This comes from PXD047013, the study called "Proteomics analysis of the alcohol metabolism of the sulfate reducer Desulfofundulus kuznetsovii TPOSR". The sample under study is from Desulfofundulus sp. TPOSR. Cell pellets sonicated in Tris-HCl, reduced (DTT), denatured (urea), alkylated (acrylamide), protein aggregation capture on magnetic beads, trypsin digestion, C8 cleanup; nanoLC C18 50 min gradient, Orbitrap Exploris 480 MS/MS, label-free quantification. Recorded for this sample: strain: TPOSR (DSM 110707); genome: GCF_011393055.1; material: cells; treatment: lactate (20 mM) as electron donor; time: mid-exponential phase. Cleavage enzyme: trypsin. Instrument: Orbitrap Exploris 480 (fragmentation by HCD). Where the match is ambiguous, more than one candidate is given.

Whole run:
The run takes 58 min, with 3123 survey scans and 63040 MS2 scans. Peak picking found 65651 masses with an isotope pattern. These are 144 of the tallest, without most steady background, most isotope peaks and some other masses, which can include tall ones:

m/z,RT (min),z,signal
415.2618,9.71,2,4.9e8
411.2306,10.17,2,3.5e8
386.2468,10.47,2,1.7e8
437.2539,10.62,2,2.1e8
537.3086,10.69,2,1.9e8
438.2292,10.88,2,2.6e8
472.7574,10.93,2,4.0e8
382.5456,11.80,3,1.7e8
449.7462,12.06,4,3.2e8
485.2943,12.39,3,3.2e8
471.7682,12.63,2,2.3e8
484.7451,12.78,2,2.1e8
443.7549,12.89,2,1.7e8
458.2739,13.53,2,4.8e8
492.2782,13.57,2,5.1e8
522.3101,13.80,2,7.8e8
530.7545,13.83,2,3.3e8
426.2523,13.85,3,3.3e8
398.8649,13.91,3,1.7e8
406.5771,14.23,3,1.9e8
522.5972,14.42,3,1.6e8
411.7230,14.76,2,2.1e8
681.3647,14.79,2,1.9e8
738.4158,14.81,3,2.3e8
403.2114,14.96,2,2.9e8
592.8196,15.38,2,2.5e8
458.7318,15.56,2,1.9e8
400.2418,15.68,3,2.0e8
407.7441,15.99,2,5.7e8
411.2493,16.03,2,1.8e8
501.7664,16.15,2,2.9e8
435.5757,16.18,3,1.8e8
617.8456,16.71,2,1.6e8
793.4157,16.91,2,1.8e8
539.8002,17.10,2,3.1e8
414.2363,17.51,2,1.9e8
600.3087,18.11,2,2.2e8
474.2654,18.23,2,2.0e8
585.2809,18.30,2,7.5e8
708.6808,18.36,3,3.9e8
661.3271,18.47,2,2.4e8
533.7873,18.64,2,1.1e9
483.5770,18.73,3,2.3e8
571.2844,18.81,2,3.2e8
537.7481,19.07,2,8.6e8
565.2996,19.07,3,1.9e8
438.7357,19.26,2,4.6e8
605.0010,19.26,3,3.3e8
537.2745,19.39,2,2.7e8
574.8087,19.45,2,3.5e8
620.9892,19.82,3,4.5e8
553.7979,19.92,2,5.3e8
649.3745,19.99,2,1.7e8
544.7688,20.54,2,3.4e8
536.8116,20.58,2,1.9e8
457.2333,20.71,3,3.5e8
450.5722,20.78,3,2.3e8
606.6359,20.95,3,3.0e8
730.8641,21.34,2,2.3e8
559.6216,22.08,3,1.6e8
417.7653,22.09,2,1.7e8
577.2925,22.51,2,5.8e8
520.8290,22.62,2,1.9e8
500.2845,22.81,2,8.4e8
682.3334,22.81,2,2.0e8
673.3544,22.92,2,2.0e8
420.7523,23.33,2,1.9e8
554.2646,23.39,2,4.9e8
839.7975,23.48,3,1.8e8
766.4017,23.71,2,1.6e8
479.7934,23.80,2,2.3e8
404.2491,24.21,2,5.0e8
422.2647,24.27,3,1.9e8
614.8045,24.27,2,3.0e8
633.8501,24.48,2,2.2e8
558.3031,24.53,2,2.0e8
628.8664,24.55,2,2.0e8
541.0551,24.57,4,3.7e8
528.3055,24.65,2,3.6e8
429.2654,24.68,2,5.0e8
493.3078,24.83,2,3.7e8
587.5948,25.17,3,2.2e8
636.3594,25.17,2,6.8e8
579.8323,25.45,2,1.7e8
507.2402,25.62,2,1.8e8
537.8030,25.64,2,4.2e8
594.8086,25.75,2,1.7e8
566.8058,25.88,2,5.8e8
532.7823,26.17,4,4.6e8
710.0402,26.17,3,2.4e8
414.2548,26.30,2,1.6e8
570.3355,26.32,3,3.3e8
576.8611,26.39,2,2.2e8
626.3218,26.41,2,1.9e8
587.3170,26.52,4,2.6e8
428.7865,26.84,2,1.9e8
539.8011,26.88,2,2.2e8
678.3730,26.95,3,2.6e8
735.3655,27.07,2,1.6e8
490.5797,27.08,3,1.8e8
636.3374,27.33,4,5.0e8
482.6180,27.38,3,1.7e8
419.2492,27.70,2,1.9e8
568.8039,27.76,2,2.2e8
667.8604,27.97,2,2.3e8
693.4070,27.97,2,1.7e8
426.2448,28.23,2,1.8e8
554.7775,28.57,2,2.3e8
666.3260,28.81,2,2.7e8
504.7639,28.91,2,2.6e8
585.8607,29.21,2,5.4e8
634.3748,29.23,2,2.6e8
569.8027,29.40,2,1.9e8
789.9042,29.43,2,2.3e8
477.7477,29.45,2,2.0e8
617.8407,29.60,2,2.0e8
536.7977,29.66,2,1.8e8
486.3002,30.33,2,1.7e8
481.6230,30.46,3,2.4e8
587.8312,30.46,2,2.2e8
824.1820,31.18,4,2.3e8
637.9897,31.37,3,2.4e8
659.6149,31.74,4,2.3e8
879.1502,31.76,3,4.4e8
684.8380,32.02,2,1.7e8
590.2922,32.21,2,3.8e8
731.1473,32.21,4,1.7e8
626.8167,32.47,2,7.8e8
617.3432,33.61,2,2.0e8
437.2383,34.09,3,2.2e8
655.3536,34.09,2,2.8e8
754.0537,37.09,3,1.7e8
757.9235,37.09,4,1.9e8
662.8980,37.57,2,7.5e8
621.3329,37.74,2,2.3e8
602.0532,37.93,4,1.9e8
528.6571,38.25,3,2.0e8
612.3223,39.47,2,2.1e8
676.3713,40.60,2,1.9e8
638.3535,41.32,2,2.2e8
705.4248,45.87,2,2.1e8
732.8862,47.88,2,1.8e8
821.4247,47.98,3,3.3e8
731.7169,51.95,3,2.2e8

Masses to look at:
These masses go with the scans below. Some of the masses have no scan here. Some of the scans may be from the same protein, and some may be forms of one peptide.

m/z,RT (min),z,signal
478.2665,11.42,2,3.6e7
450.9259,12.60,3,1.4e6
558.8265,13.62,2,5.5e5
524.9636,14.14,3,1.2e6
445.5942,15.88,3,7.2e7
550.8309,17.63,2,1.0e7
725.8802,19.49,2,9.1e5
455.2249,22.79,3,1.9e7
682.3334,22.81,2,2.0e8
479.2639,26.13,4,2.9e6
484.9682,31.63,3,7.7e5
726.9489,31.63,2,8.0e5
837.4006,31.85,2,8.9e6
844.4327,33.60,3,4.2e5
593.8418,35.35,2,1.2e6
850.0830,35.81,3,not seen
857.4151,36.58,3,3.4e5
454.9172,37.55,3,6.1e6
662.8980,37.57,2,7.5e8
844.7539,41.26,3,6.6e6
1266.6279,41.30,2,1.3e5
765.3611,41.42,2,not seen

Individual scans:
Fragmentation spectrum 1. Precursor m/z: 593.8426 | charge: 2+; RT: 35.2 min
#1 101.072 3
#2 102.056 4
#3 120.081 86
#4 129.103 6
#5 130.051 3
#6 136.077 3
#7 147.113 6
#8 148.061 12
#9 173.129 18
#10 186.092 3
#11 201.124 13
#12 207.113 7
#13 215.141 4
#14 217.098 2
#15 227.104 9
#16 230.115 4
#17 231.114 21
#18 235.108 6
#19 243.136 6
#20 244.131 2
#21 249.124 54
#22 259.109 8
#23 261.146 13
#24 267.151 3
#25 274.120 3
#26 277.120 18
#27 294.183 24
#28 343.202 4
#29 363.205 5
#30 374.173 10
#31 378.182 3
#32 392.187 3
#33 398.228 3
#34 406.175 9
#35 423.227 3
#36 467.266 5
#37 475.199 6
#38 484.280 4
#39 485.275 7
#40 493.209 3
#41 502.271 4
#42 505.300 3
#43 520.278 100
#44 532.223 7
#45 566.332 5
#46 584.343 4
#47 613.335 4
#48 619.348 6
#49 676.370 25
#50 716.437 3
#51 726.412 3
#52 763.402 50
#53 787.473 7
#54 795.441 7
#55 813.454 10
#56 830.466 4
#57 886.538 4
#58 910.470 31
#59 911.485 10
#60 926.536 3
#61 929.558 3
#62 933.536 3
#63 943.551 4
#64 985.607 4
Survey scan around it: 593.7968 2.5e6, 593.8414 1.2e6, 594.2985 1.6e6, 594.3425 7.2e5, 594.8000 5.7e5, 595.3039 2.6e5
Putative peptide: TVGAGVVTQIIE (secure)
Protein: Elongation factor Tu (tuf, A0A1M6M036, Desulfofundulus thermosubterraneus)
Peaks accounted for:
- y1 +E, 148.061
- y2 +I, 261.146
- b2 +TV, 201.124
- b6, 485.275
- b7 +V, 584.343
- b9 +TQ, 813.454
- b10 +I, 926.536
- y1-H2O, 130.051
- y2-H2O, 243.136
- y4-H2O, 484.280
- b6-H2O, 467.266
- b7-H2O, 566.332
- b9-H2O, 795.441
- a2, 173.129
- imm. Q, 101.072
- imm. E, 102.056

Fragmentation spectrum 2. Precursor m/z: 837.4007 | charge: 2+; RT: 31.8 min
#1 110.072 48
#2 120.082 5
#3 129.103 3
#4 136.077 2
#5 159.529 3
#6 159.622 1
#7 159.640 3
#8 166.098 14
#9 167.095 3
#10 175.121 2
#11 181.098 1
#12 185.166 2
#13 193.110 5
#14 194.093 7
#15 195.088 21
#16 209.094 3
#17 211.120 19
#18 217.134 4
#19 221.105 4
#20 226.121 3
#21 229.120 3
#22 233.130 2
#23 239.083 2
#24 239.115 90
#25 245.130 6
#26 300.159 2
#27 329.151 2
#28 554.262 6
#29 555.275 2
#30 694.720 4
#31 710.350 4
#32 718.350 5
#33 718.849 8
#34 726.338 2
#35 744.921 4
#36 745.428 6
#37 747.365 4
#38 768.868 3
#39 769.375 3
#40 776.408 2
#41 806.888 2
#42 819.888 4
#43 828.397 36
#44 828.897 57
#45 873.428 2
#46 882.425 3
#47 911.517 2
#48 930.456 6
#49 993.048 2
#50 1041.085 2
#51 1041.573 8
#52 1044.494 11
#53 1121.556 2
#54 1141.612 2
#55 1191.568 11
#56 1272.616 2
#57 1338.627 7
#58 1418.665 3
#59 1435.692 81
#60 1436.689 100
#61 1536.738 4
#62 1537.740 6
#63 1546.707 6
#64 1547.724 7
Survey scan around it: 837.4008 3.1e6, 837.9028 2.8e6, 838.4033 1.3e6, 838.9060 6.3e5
Putative peptide: HTPFFNGYRPQFY (secure)
Protein: Elongation factor Tu (tuf, A0A1M6M036, Desulfofundulus thermosubterraneus)
Peaks accounted for:
- y2 +FY, 329.151
- y4 +PQ, 554.262
- y5 +R, 710.350
- y6 +Y, 873.428
- y7 +G, 930.456
- y8 +N, 1044.494
- y9 +F, 1191.568
- y10 +F, 1338.627
- y11 +P, 1435.692
- y11++, 718.350
- y12 +T, 1536.738
- y12++, 768.868
- b2 +HT, 239.115
- y11-NH3, 1418.665
- b2-H2O, 221.105
- b6-H2O, 726.338
- a2, 211.120
- prec-H2O++, 828.397
- prec-NH3++, 828.897
- internal-PF-CO, 217.134
- internal-PQ, 226.121
- internal-PF, 245.130
- imm. H, 110.072
- imm. F, 120.082
- imm. Y, 136.077
- y11++ isotope, 718.849
- y12++ isotope, 769.375
- y11 isotope, 1436.689
- y12 isotope, 1537.740

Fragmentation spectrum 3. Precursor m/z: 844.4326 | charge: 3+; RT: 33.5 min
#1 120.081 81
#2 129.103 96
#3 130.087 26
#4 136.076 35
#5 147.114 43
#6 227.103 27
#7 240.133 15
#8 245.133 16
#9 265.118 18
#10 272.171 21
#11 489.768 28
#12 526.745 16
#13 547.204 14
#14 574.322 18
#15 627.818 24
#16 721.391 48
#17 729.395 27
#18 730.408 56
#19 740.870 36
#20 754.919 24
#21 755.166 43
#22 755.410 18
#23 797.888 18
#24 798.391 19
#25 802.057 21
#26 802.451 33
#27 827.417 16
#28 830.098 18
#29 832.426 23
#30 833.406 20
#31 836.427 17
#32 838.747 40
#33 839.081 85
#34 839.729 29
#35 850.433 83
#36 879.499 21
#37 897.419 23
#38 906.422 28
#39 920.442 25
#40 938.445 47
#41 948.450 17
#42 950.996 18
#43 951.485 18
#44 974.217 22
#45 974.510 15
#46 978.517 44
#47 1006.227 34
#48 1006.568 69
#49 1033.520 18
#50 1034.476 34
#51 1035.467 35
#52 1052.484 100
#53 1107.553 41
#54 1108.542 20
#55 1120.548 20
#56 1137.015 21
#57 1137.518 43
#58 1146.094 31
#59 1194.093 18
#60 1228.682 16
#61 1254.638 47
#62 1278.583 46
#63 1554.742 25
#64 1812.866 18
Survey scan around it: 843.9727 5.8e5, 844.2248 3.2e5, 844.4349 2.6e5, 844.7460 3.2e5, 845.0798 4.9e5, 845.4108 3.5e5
Putative peptide: unassigned

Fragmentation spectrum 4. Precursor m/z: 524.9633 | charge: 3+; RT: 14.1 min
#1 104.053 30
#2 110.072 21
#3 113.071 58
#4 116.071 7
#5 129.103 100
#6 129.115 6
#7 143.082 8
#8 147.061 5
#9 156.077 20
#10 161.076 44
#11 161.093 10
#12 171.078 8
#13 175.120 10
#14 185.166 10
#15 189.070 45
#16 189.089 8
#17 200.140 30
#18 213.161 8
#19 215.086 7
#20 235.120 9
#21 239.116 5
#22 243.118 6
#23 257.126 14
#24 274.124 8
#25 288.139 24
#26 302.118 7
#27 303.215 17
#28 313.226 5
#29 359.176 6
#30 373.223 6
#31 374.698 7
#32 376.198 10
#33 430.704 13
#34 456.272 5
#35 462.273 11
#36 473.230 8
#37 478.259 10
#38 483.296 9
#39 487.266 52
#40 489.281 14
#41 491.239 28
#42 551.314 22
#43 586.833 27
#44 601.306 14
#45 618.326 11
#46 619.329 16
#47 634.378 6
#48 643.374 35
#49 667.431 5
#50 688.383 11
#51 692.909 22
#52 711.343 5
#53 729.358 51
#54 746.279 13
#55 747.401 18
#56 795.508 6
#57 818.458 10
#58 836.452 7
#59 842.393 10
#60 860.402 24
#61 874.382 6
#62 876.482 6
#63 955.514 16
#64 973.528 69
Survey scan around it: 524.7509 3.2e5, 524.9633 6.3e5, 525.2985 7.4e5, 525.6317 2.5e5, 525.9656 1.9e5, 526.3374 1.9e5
Putative peptide: GMVLAKPGSIKPHTH (secure)
Protein: Elongation factor Tu (tuf, A0A1M6M036, Desulfofundulus thermosubterraneus)
Peaks accounted for:
- y1 +H, 156.077
- y2 +T, 257.126
- y4 +PH, 491.239
- y5 +K, 619.329
- y9, 973.528
- y9++, 487.266
- y10++ +K, 551.314
- y11++ +A, 586.833
- y12++ +L, 643.374
- y13++ +V, 692.909
- y13+++, 462.273
- b2 +GM, 189.070
- b3 +V, 288.139
- y2-H2O, 239.116
- y4-H2O, 473.230
- y9-H2O, 955.514
- y9-H2O++, 478.259
- a2, 161.076
- internal-VL-CO, 185.166
- internal-AK, 200.140
- internal-VL, 213.161
- internal-PH, 235.120
- internal-LAK, 313.226
- internal-PGSIK, 483.296
- imm. M, 104.053
- imm. H, 110.072

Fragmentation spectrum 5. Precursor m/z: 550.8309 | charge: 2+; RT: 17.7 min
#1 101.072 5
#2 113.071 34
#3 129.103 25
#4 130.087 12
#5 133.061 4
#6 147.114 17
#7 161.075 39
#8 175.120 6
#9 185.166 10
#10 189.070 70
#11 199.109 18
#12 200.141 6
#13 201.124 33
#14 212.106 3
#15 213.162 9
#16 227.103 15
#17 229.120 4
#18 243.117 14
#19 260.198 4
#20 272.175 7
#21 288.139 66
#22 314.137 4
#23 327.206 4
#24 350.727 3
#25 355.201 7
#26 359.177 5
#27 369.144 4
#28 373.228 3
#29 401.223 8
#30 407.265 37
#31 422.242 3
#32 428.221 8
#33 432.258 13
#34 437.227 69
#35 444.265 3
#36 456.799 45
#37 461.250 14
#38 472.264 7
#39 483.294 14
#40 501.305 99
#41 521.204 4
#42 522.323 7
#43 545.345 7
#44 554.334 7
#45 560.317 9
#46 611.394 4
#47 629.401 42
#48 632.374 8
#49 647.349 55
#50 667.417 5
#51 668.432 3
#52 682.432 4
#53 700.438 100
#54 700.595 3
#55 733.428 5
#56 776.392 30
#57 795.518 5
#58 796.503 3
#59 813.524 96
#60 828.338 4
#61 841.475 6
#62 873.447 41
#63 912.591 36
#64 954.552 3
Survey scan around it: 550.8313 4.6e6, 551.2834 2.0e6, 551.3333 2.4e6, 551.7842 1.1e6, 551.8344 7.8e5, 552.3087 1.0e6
Relative to scan 4, the neutral mass is about 472.22 Da lighter. Recurring here: that scan's b2 and b3. Shifted by that mass, divided by the ion's charge: that scan's y5 to 147.114 (y1 here), y9 to 501.305 (y5 here), y11++ to 350.727 (y7++ here), y12++ to 407.265 (y8++ here), y13++ to 456.799 (y9++ here).
Putative peptide: GMVLAKPGSIK (secure)
Protein: Elongation factor Tu (tuf, A0A1M6M036, Desulfofundulus thermosubterraneus)
Peaks accounted for:
- y1 +K, 147.114
- y2 +I, 260.198
- y5 +PGS, 501.305
- y6 +K, 629.401
- y7 +A, 700.438
- y7++, 350.727
- y8 +L, 813.524
- y8++, 407.265
- y9 +V, 912.591
- y9++, 456.799
- y10++ +M, 522.323
- b2 +GM, 189.070
- b3 +V, 288.139
- b4 +L, 401.223
- b5 +A, 472.264
- b10, 954.552
- y1-H2O, 129.103
- y1-NH3, 130.087
- y5-H2O, 483.294
- y6-H2O, 611.394
- y7-H2O, 682.432
- y8-H2O, 795.518
- y8-NH3, 796.503
- a2, 161.075
- a4, 373.228
- a5, 444.265
- internal-VL-CO, 185.166
- internal-AK, 200.141
- internal-SI, 201.124
- internal-VL, 213.162
- internal-PGSI, 355.201

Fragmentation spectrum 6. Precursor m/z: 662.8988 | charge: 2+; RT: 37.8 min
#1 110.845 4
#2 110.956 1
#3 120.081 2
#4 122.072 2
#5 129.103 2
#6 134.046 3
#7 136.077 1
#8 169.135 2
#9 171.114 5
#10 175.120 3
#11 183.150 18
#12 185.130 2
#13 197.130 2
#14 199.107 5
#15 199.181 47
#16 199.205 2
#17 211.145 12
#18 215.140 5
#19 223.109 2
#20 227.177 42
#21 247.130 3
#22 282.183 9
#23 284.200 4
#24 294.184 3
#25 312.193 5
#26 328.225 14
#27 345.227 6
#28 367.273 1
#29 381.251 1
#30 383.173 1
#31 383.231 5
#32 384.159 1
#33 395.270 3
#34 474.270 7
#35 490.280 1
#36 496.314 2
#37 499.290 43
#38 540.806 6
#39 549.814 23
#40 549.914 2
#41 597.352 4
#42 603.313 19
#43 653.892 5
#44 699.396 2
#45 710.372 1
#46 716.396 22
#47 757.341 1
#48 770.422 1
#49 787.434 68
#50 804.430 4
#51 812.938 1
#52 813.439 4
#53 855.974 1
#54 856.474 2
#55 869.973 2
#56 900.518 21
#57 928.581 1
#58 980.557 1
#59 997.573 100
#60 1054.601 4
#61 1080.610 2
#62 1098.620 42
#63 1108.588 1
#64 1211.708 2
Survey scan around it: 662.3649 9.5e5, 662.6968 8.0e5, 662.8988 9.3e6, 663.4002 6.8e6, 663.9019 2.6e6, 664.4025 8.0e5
Putative peptide: LITPIAIEEGLR (secure)
Protein: Elongation factor Tu (tuf, A0A1M6M036, Desulfofundulus thermosubterraneus)
Peaks accounted for:
- y1 +R, 175.120
- y3 +GL, 345.227
- y4 +E, 474.270
- y5 +E, 603.313
- y6 +I, 716.396
- y7 +A, 787.434
- y8 +I, 900.518
- y9 +P, 997.573
- y9++, 499.290
- y10 +T, 1098.620
- y10++, 549.814
- y11 +I, 1211.708
- b2 +LI, 227.177
- b3 +T, 328.225
- y9-H2O++, 490.280
- y10-H2O, 1080.610
- y10-H2O++, 540.806
- y11-H2O++, 597.352
- a2, 199.181
- prec-H2O++, 653.892
- internal-GL, 171.114
- internal-PI-CO, 183.150
- internal-IA, 185.130
- internal-IT-H2O, 197.130
- internal-TP, 199.107
- internal-PI, 211.145
- internal-IT, 215.140
- internal-PIA, 282.183
- internal-ITP-H2O, 294.184
- internal-ITP, 312.193
- internal-TPIA, 383.231
- internal-PIAI, 395.270

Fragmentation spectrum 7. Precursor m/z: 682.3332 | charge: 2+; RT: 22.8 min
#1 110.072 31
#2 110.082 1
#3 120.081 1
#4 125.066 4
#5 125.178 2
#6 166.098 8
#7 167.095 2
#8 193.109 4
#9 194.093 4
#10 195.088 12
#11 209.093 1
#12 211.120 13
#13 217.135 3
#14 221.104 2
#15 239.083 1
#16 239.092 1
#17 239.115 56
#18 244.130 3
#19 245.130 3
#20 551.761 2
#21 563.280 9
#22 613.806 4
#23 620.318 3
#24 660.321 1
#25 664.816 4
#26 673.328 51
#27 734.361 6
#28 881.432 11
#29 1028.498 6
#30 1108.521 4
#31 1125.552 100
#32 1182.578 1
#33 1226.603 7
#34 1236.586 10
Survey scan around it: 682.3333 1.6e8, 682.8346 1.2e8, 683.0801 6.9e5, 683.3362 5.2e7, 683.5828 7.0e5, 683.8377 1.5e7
Relative to scan 2, the neutral mass is about 310.13 Da lighter. Shared peaks include scan 2's b2. Shifted by that mass: that scan's y4 to 244.130 (y2 here), y7 to 620.318 (y5 here), y8 to 734.361 (y6 here), y9 to 881.432 (y7 here), y10 to 1028.498 (y8 here).
Putative peptide: HTPFFNGYRPQ (secure)
Protein: Elongation factor Tu (tuf, A0A1M6M036, Desulfofundulus thermosubterraneus)
Peaks accounted for:
- y2 +PQ, 244.130
- y5 +GYR, 620.318
- y6 +N, 734.361
- y7 +F, 881.432
- y8 +F, 1028.498
- y9 +P, 1125.552
- y9++, 563.280
- y10 +T, 1226.603
- y10++, 613.806
- b2 +HT, 239.115
- y9-NH3, 1108.521
- b2-H2O, 221.104
- b9-H2O++, 551.761
- a2, 211.120
- prec-H2O++, 673.328
- internal-PF-CO, 217.135
- internal-PF, 245.130
- imm. H, 110.072
- imm. F, 120.081

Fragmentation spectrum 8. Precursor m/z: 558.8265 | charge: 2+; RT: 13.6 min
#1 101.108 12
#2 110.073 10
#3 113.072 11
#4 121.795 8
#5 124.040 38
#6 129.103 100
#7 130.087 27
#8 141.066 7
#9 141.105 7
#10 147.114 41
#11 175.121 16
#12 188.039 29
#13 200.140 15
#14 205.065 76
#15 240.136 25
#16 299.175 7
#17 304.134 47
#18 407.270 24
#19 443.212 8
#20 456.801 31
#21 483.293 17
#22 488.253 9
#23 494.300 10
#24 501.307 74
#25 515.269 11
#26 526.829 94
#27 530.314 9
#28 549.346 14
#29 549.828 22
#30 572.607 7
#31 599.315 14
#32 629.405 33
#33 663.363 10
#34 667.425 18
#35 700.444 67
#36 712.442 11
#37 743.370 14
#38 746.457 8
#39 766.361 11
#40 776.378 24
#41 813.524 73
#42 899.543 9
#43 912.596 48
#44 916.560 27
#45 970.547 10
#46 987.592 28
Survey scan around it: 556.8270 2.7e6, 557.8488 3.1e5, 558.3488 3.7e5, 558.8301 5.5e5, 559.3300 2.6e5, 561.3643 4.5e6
Against scan 5, this peptide measures about 15.99 Da heavier. Shared peaks include that scan's y1, y5, y6, y7, y8, y8++, y9 and y9++. Shifted by that mass, divided by the ion's charge: scan 5's b2 to 205.065, b3 to 304.134, b5 to 488.253, b10 to 970.547, y10++ to 530.314.
Putative peptide: GM(ox)VLAKPGSIK (secure)
Protein: Elongation factor Tu (tuf, A0A1M6M036, Desulfofundulus thermosubterraneus)
Peaks accounted for:
- y1 +K, 147.114
- y5, 501.307
- y6 +K, 629.405
- y7 +A, 700.444
- y8 +L, 813.524
- y8++, 407.270
- y9 +V, 912.596
- y9++, 456.801
- y10++ +M(ox), 530.314
- b2 +GM(ox), 205.065
- b3 +V, 304.134
- b5 +LA, 488.253
- b10, 970.547
- y1-H2O, 129.103
- y1-NH3, 130.087
- y5-H2O, 483.293
- b2-CH4SO, 141.066
- b3-CH4SO, 240.136
- prec-CH4SO++, 526.829
- prec-H2O++, 549.828
- internal-AK, 200.140
- imm. K, 101.108

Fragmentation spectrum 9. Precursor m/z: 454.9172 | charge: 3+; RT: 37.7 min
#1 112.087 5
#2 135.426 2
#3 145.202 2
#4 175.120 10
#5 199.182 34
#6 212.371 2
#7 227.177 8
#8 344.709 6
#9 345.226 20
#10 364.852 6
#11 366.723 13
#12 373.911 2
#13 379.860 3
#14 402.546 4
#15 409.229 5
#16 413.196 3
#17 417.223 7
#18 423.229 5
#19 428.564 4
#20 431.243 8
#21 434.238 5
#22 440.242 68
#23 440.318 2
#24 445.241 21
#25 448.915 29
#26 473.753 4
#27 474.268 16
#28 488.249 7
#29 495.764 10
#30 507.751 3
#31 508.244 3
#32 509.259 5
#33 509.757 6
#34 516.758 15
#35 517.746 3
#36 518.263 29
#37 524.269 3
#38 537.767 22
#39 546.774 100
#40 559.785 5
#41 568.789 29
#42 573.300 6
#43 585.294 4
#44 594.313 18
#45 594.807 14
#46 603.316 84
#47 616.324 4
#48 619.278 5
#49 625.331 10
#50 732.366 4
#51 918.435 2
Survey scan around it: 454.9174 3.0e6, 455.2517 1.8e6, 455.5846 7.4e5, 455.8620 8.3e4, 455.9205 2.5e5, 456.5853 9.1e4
Against scan 6, the neutral mass is about 37.95 Da heavier. Shared peaks include scan 6's b2, y1, y3 and y4. Shifted by that mass, divided by the ion's charge: scan 6's y9++ to 518.263, y10++ to 568.789.
Putative peptide: LITPIAIEEGLR with a calcium ion in place of two protons (+37.947 Da); the site is not settled (probable)
Protein: Elongation factor Tu (tuf, A0A1M6M036, Desulfofundulus thermosubterraneus)
Peaks accounted for:
- y1 +R, 175.120
- y3 +GL, 345.226
- y4 +E, 474.268
- y7++ +AIE(ca), 413.196
- y9++ +PI, 518.263
- y10++ +T, 568.789
- y11++ +I, 625.331
- y11+++, 417.223
- b2 +LI, 227.177
- y9-H2O++, 509.259
- y10-H2O++, 559.785
- y11-H2O++, 616.324
- a2, 199.182
- prec-H2O+++, 448.915
- imm. R-NH3, 112.087
- y9-H2O++ isotope, 509.757

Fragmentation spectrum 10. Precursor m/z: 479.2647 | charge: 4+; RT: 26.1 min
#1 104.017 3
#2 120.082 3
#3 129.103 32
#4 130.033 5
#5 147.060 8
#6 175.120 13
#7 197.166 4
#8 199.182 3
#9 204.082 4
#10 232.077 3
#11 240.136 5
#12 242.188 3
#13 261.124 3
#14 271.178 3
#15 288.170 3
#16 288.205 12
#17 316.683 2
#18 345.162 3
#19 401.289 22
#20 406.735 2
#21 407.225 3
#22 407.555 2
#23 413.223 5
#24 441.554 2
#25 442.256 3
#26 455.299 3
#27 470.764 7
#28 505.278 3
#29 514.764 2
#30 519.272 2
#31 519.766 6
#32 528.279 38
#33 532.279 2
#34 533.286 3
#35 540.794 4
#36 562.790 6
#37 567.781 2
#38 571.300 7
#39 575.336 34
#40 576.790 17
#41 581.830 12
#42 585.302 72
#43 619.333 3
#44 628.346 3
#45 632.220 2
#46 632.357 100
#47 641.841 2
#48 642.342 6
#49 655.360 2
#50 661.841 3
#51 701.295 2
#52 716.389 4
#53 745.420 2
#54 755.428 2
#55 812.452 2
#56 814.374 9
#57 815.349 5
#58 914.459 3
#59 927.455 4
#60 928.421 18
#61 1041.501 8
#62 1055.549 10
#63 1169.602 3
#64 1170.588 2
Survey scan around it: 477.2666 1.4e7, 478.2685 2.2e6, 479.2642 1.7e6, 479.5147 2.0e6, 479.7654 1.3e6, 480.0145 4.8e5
Putative peptide: KILDRGEAGDNIGC(pam)LLR (secure)
Protein: Elongation factor Tu (tuf, A0A1M6M036, Desulfofundulus thermosubterraneus)
Peaks accounted for:
- y1 +R, 175.120
- y2 +L, 288.205
- y3 +L, 401.289
- y4 +C(pam), 575.336
- y4++, 288.170
- y5 +G, 632.357
- y5++, 316.683
- b2 +KI, 242.188
- b7++, 406.735
- b8++ +A, 442.256
- b9++ +G, 470.764
- b10 +D, 1055.549
- b10++, 528.279
- b11 +N, 1169.602
- b11++, 585.302
- b12++ +I, 641.841
- y2-NH3, 271.178
- b10-H2O++, 519.272
- b10-NH3++, 519.766
- b11-NH3++, 576.790
- b13-NH3++, 661.841
- internal-GC(pam)-CO, 204.082
- internal-GC(pam), 232.077
- internal-IGC(pam), 345.162

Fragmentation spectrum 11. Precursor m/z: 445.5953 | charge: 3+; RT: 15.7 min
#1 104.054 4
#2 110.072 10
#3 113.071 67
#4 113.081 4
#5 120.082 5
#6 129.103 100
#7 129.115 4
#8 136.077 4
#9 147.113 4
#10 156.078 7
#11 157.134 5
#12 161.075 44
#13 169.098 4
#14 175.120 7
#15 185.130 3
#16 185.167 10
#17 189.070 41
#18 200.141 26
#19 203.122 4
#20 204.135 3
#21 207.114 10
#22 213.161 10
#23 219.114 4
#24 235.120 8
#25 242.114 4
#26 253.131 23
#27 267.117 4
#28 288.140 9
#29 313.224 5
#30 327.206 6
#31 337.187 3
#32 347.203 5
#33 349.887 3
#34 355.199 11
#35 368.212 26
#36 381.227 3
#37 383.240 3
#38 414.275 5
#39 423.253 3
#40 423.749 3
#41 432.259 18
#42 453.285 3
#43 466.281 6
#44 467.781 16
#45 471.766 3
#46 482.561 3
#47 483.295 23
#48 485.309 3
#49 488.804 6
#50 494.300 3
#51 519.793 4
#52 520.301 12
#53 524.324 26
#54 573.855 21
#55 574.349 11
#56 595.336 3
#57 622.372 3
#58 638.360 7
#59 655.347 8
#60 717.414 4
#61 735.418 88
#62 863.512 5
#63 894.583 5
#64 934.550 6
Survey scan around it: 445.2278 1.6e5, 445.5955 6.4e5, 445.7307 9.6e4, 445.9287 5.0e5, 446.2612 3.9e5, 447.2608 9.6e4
Against scan 5, the neutral mass is about 234.12 Da heavier. Recurring here: scan 5's b2 and b3. Shifted by that mass, divided by the ion's charge: scan 5's y1 to 381.227 (y3 here), y5 to 735.418 (y7 here), y6 to 863.512 (y8 here), y7 to 934.550 (y9 here), y7++ to 467.781 (y9++ here).
Putative peptide: GMVLAKPGSIKPH (secure)
Protein: Elongation factor Tu (tuf, A0A1M6M036, Desulfofundulus thermosubterraneus)
Peaks accounted for:
- y1 +H, 156.078
- y2 +P, 253.131
- y3 +K, 381.227
- y6 +GSI, 638.360
- y7 +P, 735.418
- y7++, 368.212
- y8 +K, 863.512
- y8++, 432.259
- y9 +A, 934.550
- y9++, 467.781
- y10++ +L, 524.324
- y11++ +V, 573.855
- b2 +GM, 189.070
- b3 +V, 288.140
- y2-H2O, 235.120
- y7-H2O, 717.414
- y8-H2O++, 423.253
- y8-NH3++, 423.749
- a2, 161.075
- internal-LA-CO, 157.134
- internal-LA, 185.130
- internal-VL-CO, 185.167
- internal-AK, 200.141
- internal-VL, 213.161
- internal-PGS, 242.114
- internal-LAK, 313.224
- internal-PGSI, 355.199
- internal-PGSIK, 483.295
- imm. M, 104.054
- imm. H, 110.072

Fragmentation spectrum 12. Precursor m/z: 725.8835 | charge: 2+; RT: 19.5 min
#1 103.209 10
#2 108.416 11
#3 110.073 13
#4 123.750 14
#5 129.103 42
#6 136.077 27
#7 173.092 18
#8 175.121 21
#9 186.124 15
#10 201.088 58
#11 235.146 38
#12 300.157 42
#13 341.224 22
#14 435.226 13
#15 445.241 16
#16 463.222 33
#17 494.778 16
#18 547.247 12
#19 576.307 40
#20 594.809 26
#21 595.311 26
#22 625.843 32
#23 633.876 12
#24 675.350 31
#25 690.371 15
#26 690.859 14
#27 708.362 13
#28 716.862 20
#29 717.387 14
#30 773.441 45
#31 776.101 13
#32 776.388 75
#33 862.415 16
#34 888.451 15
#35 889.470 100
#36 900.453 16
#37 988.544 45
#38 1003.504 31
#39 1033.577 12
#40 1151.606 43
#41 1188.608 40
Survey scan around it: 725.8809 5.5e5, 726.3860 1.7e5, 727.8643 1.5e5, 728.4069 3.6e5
Putative peptide: AEVYVLTKEEGGR (secure)
Protein: Elongation factor Tu (tuf, A0A1M6M036, Desulfofundulus thermosubterraneus)
Peaks accounted for:
- y1 +R, 175.121
- y5, 547.247
- y6 +K, 675.350
- y7 +T, 776.388
- y8 +L, 889.470
- y8++, 445.241
- y9 +V, 988.544
- y9++, 494.778
- y10 +Y, 1151.606
- y10++, 576.307
- y11++ +V, 625.843
- y12++ +E, 690.371
- b2 +AE, 201.088
- b3 +V, 300.157
- b4 +Y, 463.222
- b9, 1033.577
- a2, 173.092
- a4, 435.226
- imm. Y, 136.077

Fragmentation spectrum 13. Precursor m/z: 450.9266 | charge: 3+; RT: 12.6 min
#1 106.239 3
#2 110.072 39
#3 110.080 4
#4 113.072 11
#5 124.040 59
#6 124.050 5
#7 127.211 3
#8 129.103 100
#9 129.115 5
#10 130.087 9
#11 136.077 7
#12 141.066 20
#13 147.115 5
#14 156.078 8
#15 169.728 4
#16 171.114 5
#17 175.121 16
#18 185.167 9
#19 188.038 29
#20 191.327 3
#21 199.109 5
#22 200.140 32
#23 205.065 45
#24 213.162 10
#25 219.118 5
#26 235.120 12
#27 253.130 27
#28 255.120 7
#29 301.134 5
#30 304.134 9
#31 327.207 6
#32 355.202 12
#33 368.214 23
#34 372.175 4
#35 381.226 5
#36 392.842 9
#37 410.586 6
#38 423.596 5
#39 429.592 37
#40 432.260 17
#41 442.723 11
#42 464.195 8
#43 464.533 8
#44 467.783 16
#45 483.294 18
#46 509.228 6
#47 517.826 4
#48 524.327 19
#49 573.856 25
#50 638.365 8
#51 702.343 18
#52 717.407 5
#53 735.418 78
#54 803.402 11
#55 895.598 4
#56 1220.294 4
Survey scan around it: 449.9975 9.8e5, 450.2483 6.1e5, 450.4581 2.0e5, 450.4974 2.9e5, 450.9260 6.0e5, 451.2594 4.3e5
Relative to scan 11, this peptide measures about 15.99 Da heavier. Shared peaks include that scan's y2, y3, y6, y7, y7++, y8++, y9++ and y11++. Shifted by that mass: scan 11's b2 to 205.065, b3 to 304.134.
Putative peptide: GM(ox)VLAKPGSIKPH (secure)
Protein: Elongation factor Tu (tuf, A0A1M6M036, Desulfofundulus thermosubterraneus)
Peaks accounted for:
- y1 +H, 156.078
- y2 +P, 253.130
- y3 +K, 381.226
- y6 +GSI, 638.365
- y7 +P, 735.418
- y7++, 368.214
- y8++ +K, 432.260
- y9++ +A, 467.783
- y11++ +VL, 573.856
- b2 +GM(ox), 205.065
- b3 +V, 304.134
- y2-H2O, 235.120
- y7-H2O, 717.407
- b2-CH4SO, 141.066
- prec-CH4SO+++, 429.592
- internal-PGSI, 355.202
- internal-PGSIK, 483.294
- imm. H, 110.072

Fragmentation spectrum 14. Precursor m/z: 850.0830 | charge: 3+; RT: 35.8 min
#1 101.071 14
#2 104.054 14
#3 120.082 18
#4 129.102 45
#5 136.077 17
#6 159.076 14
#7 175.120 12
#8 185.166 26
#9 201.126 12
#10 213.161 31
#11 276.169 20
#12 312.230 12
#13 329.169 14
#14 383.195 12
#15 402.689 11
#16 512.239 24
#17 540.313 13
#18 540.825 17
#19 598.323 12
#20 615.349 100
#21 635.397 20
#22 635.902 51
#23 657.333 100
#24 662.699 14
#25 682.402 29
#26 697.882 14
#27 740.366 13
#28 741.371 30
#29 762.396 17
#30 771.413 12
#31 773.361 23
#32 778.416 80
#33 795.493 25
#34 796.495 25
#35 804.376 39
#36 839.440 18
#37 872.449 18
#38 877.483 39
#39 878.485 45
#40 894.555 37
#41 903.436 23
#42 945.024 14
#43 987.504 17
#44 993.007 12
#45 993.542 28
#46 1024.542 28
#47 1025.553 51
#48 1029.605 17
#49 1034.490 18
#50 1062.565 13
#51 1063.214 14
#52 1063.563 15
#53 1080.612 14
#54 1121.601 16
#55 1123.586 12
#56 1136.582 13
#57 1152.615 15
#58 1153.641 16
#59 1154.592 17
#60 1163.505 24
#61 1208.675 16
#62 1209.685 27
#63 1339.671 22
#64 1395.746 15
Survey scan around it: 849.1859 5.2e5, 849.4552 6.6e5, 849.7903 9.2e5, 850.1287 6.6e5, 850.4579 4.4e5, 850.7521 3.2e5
Putative peptide: TTDVTGTITLPEGVEMVM(ox)PGDNVR (probable)
Protein: Elongation factor Tu (tuf, A0A1M6M036, Desulfofundulus thermosubterraneus)
Peaks accounted for:
- y1 +R, 175.120
- y6, 657.333
- y6++, 329.169
- y7 +M(ox), 804.376
- y7++, 402.689
- y8 +V, 903.436
- y9 +M, 1034.490
- y10 +E, 1163.505
- y14++, 773.361
- y18++, 987.504
- y8-CH4SO, 839.440
- b9-H2O, 872.449
- internal-PEGV, 383.195
- internal-PEGVE, 512.239
- imm. M, 104.054
Looks chimeric with: VRGLGAQLVNAEGEQFVYPLETR/3 at m/z 849.45, with y2 276.169, y5 615.349, b7 682.402, y6 778.416, b8 795.493, y7 877.483, b9 894.555, y9 1152.615, b12 1208.675

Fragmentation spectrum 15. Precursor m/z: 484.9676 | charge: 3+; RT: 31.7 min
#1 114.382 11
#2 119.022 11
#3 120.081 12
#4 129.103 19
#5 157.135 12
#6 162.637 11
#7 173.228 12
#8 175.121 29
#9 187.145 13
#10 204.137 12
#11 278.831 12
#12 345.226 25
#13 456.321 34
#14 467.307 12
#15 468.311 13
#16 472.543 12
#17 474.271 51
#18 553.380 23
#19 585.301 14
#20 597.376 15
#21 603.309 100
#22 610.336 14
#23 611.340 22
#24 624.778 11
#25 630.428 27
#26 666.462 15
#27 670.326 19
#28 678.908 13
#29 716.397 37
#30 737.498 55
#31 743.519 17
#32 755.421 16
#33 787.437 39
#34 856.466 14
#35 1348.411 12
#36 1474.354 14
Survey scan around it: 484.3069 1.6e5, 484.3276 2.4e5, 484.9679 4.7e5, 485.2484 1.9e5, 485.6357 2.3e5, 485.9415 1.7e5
Relative to scan 6, this peptide measures about 128.10 Da heavier. Recurring here: that scan's y1, y3, y4, y5, y6 and y7. Shifted by that mass: scan 6's b3 to 456.321 (b4 here).
Putative peptide: KLITPIAIEEGLR (secure)
Protein: Elongation factor Tu (tuf, A0A1M6M036, Desulfofundulus thermosubterraneus)
Peaks accounted for:
- y1 +R, 175.121
- y3 +GL, 345.226
- y4 +E, 474.271
- y5 +E, 603.309
- y6 +I, 716.397
- y7 +A, 787.437
- b4, 456.321
- b5 +P, 553.380
- b6 +I, 666.462
- b7 +A, 737.498
- y5-H2O, 585.301

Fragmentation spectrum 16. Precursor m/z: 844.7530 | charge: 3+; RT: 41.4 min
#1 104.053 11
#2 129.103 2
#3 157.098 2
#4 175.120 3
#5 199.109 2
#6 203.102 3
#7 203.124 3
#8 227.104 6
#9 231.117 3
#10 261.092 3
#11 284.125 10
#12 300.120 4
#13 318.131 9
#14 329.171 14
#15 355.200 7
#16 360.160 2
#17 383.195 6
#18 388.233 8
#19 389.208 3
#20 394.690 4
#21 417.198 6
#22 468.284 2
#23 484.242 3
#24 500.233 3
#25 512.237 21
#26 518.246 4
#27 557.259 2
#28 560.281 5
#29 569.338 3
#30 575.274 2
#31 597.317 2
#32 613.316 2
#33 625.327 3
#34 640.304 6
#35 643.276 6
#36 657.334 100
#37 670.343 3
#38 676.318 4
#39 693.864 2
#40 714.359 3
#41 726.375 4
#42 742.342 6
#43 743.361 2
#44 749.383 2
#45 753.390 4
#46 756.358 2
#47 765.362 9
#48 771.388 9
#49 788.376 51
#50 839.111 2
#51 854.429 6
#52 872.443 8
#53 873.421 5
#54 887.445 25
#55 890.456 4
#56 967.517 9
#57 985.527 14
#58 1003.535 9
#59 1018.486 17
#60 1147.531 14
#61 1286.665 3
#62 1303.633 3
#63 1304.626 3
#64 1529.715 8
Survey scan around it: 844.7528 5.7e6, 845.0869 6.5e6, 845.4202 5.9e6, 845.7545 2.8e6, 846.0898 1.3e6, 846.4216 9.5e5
Relative to scan 14, this peptide measures about 15.99 Da lighter. Recurring here: scan 14's y1, y6 and y6++. Shifted by that mass, divided by the ion's charge: that scan's y7 to 788.376, y7++ to 394.690, y8 to 887.445, y9 to 1018.486, y10 to 1147.531.
Putative peptide: TTDVTGTITLPEGVEMVMPGDNVR (secure)
Protein: Elongation factor Tu (tuf, A0A1M6M036, Desulfofundulus thermosubterraneus)
Peaks accounted for:
- y1 +R, 175.120
- y3 +NV, 388.233
- y5 +GD, 560.281
- y6 +P, 657.334
- y6++, 329.171
- y7 +M, 788.376
- y7++, 394.690
- y8 +V, 887.445
- y9 +M, 1018.486
- y10 +E, 1147.531
- y14, 1529.715
- y14++, 765.362
- b2 +TT, 203.102
- b3 +D, 318.131
- b4 +V, 417.198
- b5 +T, 518.246
- b6 +G, 575.274
- b7 +T, 676.318
- b9 +IT, 890.456
- b10 +L, 1003.535
- b13 +PEG, 1286.665
- y6-NH3, 640.304
- y14-H2O++, 756.358
- b3-H2O, 300.120
- b5-H2O, 500.233
- b6-H2O, 557.259
- b8-H2O, 771.388
- b9-H2O, 872.443
- b10-H2O, 985.527
- internal-GV-CO, 129.103
- internal-GV, 157.098
- internal-PE-CO, 199.109
- internal-MV-CO, 203.124
- internal-PE, 227.104
- internal-MV, 231.117
- internal-EM, 261.092
- internal-PEG, 284.125
- internal-VEM, 360.160
- internal-PEGV, 383.195
- internal-PEGVE, 512.237
- internal-PEGVEM, 643.276
- imm. M, 104.053

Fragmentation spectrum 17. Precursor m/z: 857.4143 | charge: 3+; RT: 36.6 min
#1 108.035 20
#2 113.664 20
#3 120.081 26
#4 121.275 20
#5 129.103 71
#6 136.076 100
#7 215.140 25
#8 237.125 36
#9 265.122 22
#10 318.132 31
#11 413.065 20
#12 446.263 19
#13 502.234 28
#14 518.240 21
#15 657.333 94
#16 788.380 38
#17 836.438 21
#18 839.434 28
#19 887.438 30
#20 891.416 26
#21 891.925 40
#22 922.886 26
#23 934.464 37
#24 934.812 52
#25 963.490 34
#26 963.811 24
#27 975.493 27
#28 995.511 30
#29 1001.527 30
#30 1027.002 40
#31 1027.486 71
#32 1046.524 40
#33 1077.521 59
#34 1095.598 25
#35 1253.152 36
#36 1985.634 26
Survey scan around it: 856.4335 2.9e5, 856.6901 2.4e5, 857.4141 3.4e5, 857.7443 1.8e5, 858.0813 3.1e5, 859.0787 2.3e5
Putative peptide: TTDVTGTITLPEGVEM(ox)VMPGDNVR + a sodium ion in place of a proton (+21.982 Da) (site open) (outside chance)
Protein: Elongation factor Tu (tuf, A0A1M6M036, Desulfofundulus thermosubterraneus), if the peptide is right
Peaks accounted for:
- y6, 657.333
- y7 +M, 788.380
- y8 +V, 887.438
- y16++, 891.416
- y19++ +GTI, 1027.002
- y20++ +T, 1077.521
- b3 +TTD, 318.132
- b5 +VT, 518.240

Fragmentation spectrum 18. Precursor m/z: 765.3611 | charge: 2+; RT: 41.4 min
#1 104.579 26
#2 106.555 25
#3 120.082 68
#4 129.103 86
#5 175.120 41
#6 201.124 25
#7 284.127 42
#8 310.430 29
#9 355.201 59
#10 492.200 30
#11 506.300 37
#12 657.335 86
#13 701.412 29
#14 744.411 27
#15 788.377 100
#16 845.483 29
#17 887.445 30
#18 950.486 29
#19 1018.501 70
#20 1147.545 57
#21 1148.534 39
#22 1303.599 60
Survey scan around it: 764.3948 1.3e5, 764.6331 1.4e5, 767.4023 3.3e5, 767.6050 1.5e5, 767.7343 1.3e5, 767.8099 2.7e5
Against scan 16, the neutral mass is about 1002.53 Da lighter. Recurring here: scan 16's y1, y6, y7, y8, y9 and y10. Moved by the same mass: scan 16's b13 to 284.127 (b3 here).
Putative peptide: PEGVEMVMPGDNVR (secure)
Protein: Elongation factor Tu (tuf, A0A1M6M036, Desulfofundulus thermosubterraneus)
Peaks accounted for:
- y1 +R, 175.120
- y6, 657.335
- y7 +M, 788.377
- y8 +V, 887.445
- y9 +M, 1018.501
- y10 +E, 1147.545
- b3 +PEG, 284.127

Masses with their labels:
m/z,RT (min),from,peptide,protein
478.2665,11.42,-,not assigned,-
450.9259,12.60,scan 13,GM(ox)VLAKPGSIKPH,tuf
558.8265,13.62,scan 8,GM(ox)VLAKPGSIK,tuf
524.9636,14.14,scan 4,GMVLAKPGSIKPHTH,tuf
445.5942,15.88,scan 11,GMVLAKPGSIKPH,tuf
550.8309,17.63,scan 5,GMVLAKPGSIK,tuf
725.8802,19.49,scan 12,AEVYVLTKEEGGR,tuf
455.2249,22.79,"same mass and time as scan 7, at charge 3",HTPFFNGYRPQ,tuf
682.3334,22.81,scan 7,HTPFFNGYRPQ,tuf
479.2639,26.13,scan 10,KILDRGEAGDNIGC(pam)LLR,tuf
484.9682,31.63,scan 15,KLITPIAIEEGLR,tuf
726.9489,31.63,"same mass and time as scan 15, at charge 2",KLITPIAIEEGLR,tuf
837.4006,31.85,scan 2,HTPFFNGYRPQFY,tuf
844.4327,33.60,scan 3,not assigned,-
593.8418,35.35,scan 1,TVGAGVVTQIIE,tuf
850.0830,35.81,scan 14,TTDVTGTITLPEGVEMVM(ox)PGDNVR,tuf
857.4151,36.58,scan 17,TTDVTGTITLPEGVEM(ox)VMPGDNVR + a sodium ion in place of a proton (+21.982 Da) (site open) (only a guess),"tuf, if the peptide is right"
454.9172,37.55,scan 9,LITPIAIEEGLR with a calcium ion in place of two protons (+37.947 Da) (unlocalised),tuf
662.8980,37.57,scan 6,LITPIAIEEGLR,tuf
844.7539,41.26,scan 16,TTDVTGTITLPEGVEMVMPGDNVR,tuf
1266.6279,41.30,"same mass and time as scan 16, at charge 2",TTDVTGTITLPEGVEMVMPGDNVR,tuf
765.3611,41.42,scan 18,PEGVEMVMPGDNVR,tuf

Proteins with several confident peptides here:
- Scans 1, 2, 4, 5, 6, 7, 8, 9, 10, 11, 12, 13, 14, 15, 16 and 18: 12 peptides of Elongation factor Tu (tuf, A0A1M6M036, Desulfofundulus thermosubterraneus). These scans cover residues 270-286, 296-310, 313-338, 341-364, 368-380 and 389-400 of its 400 residues. Scan 17 may belong here too.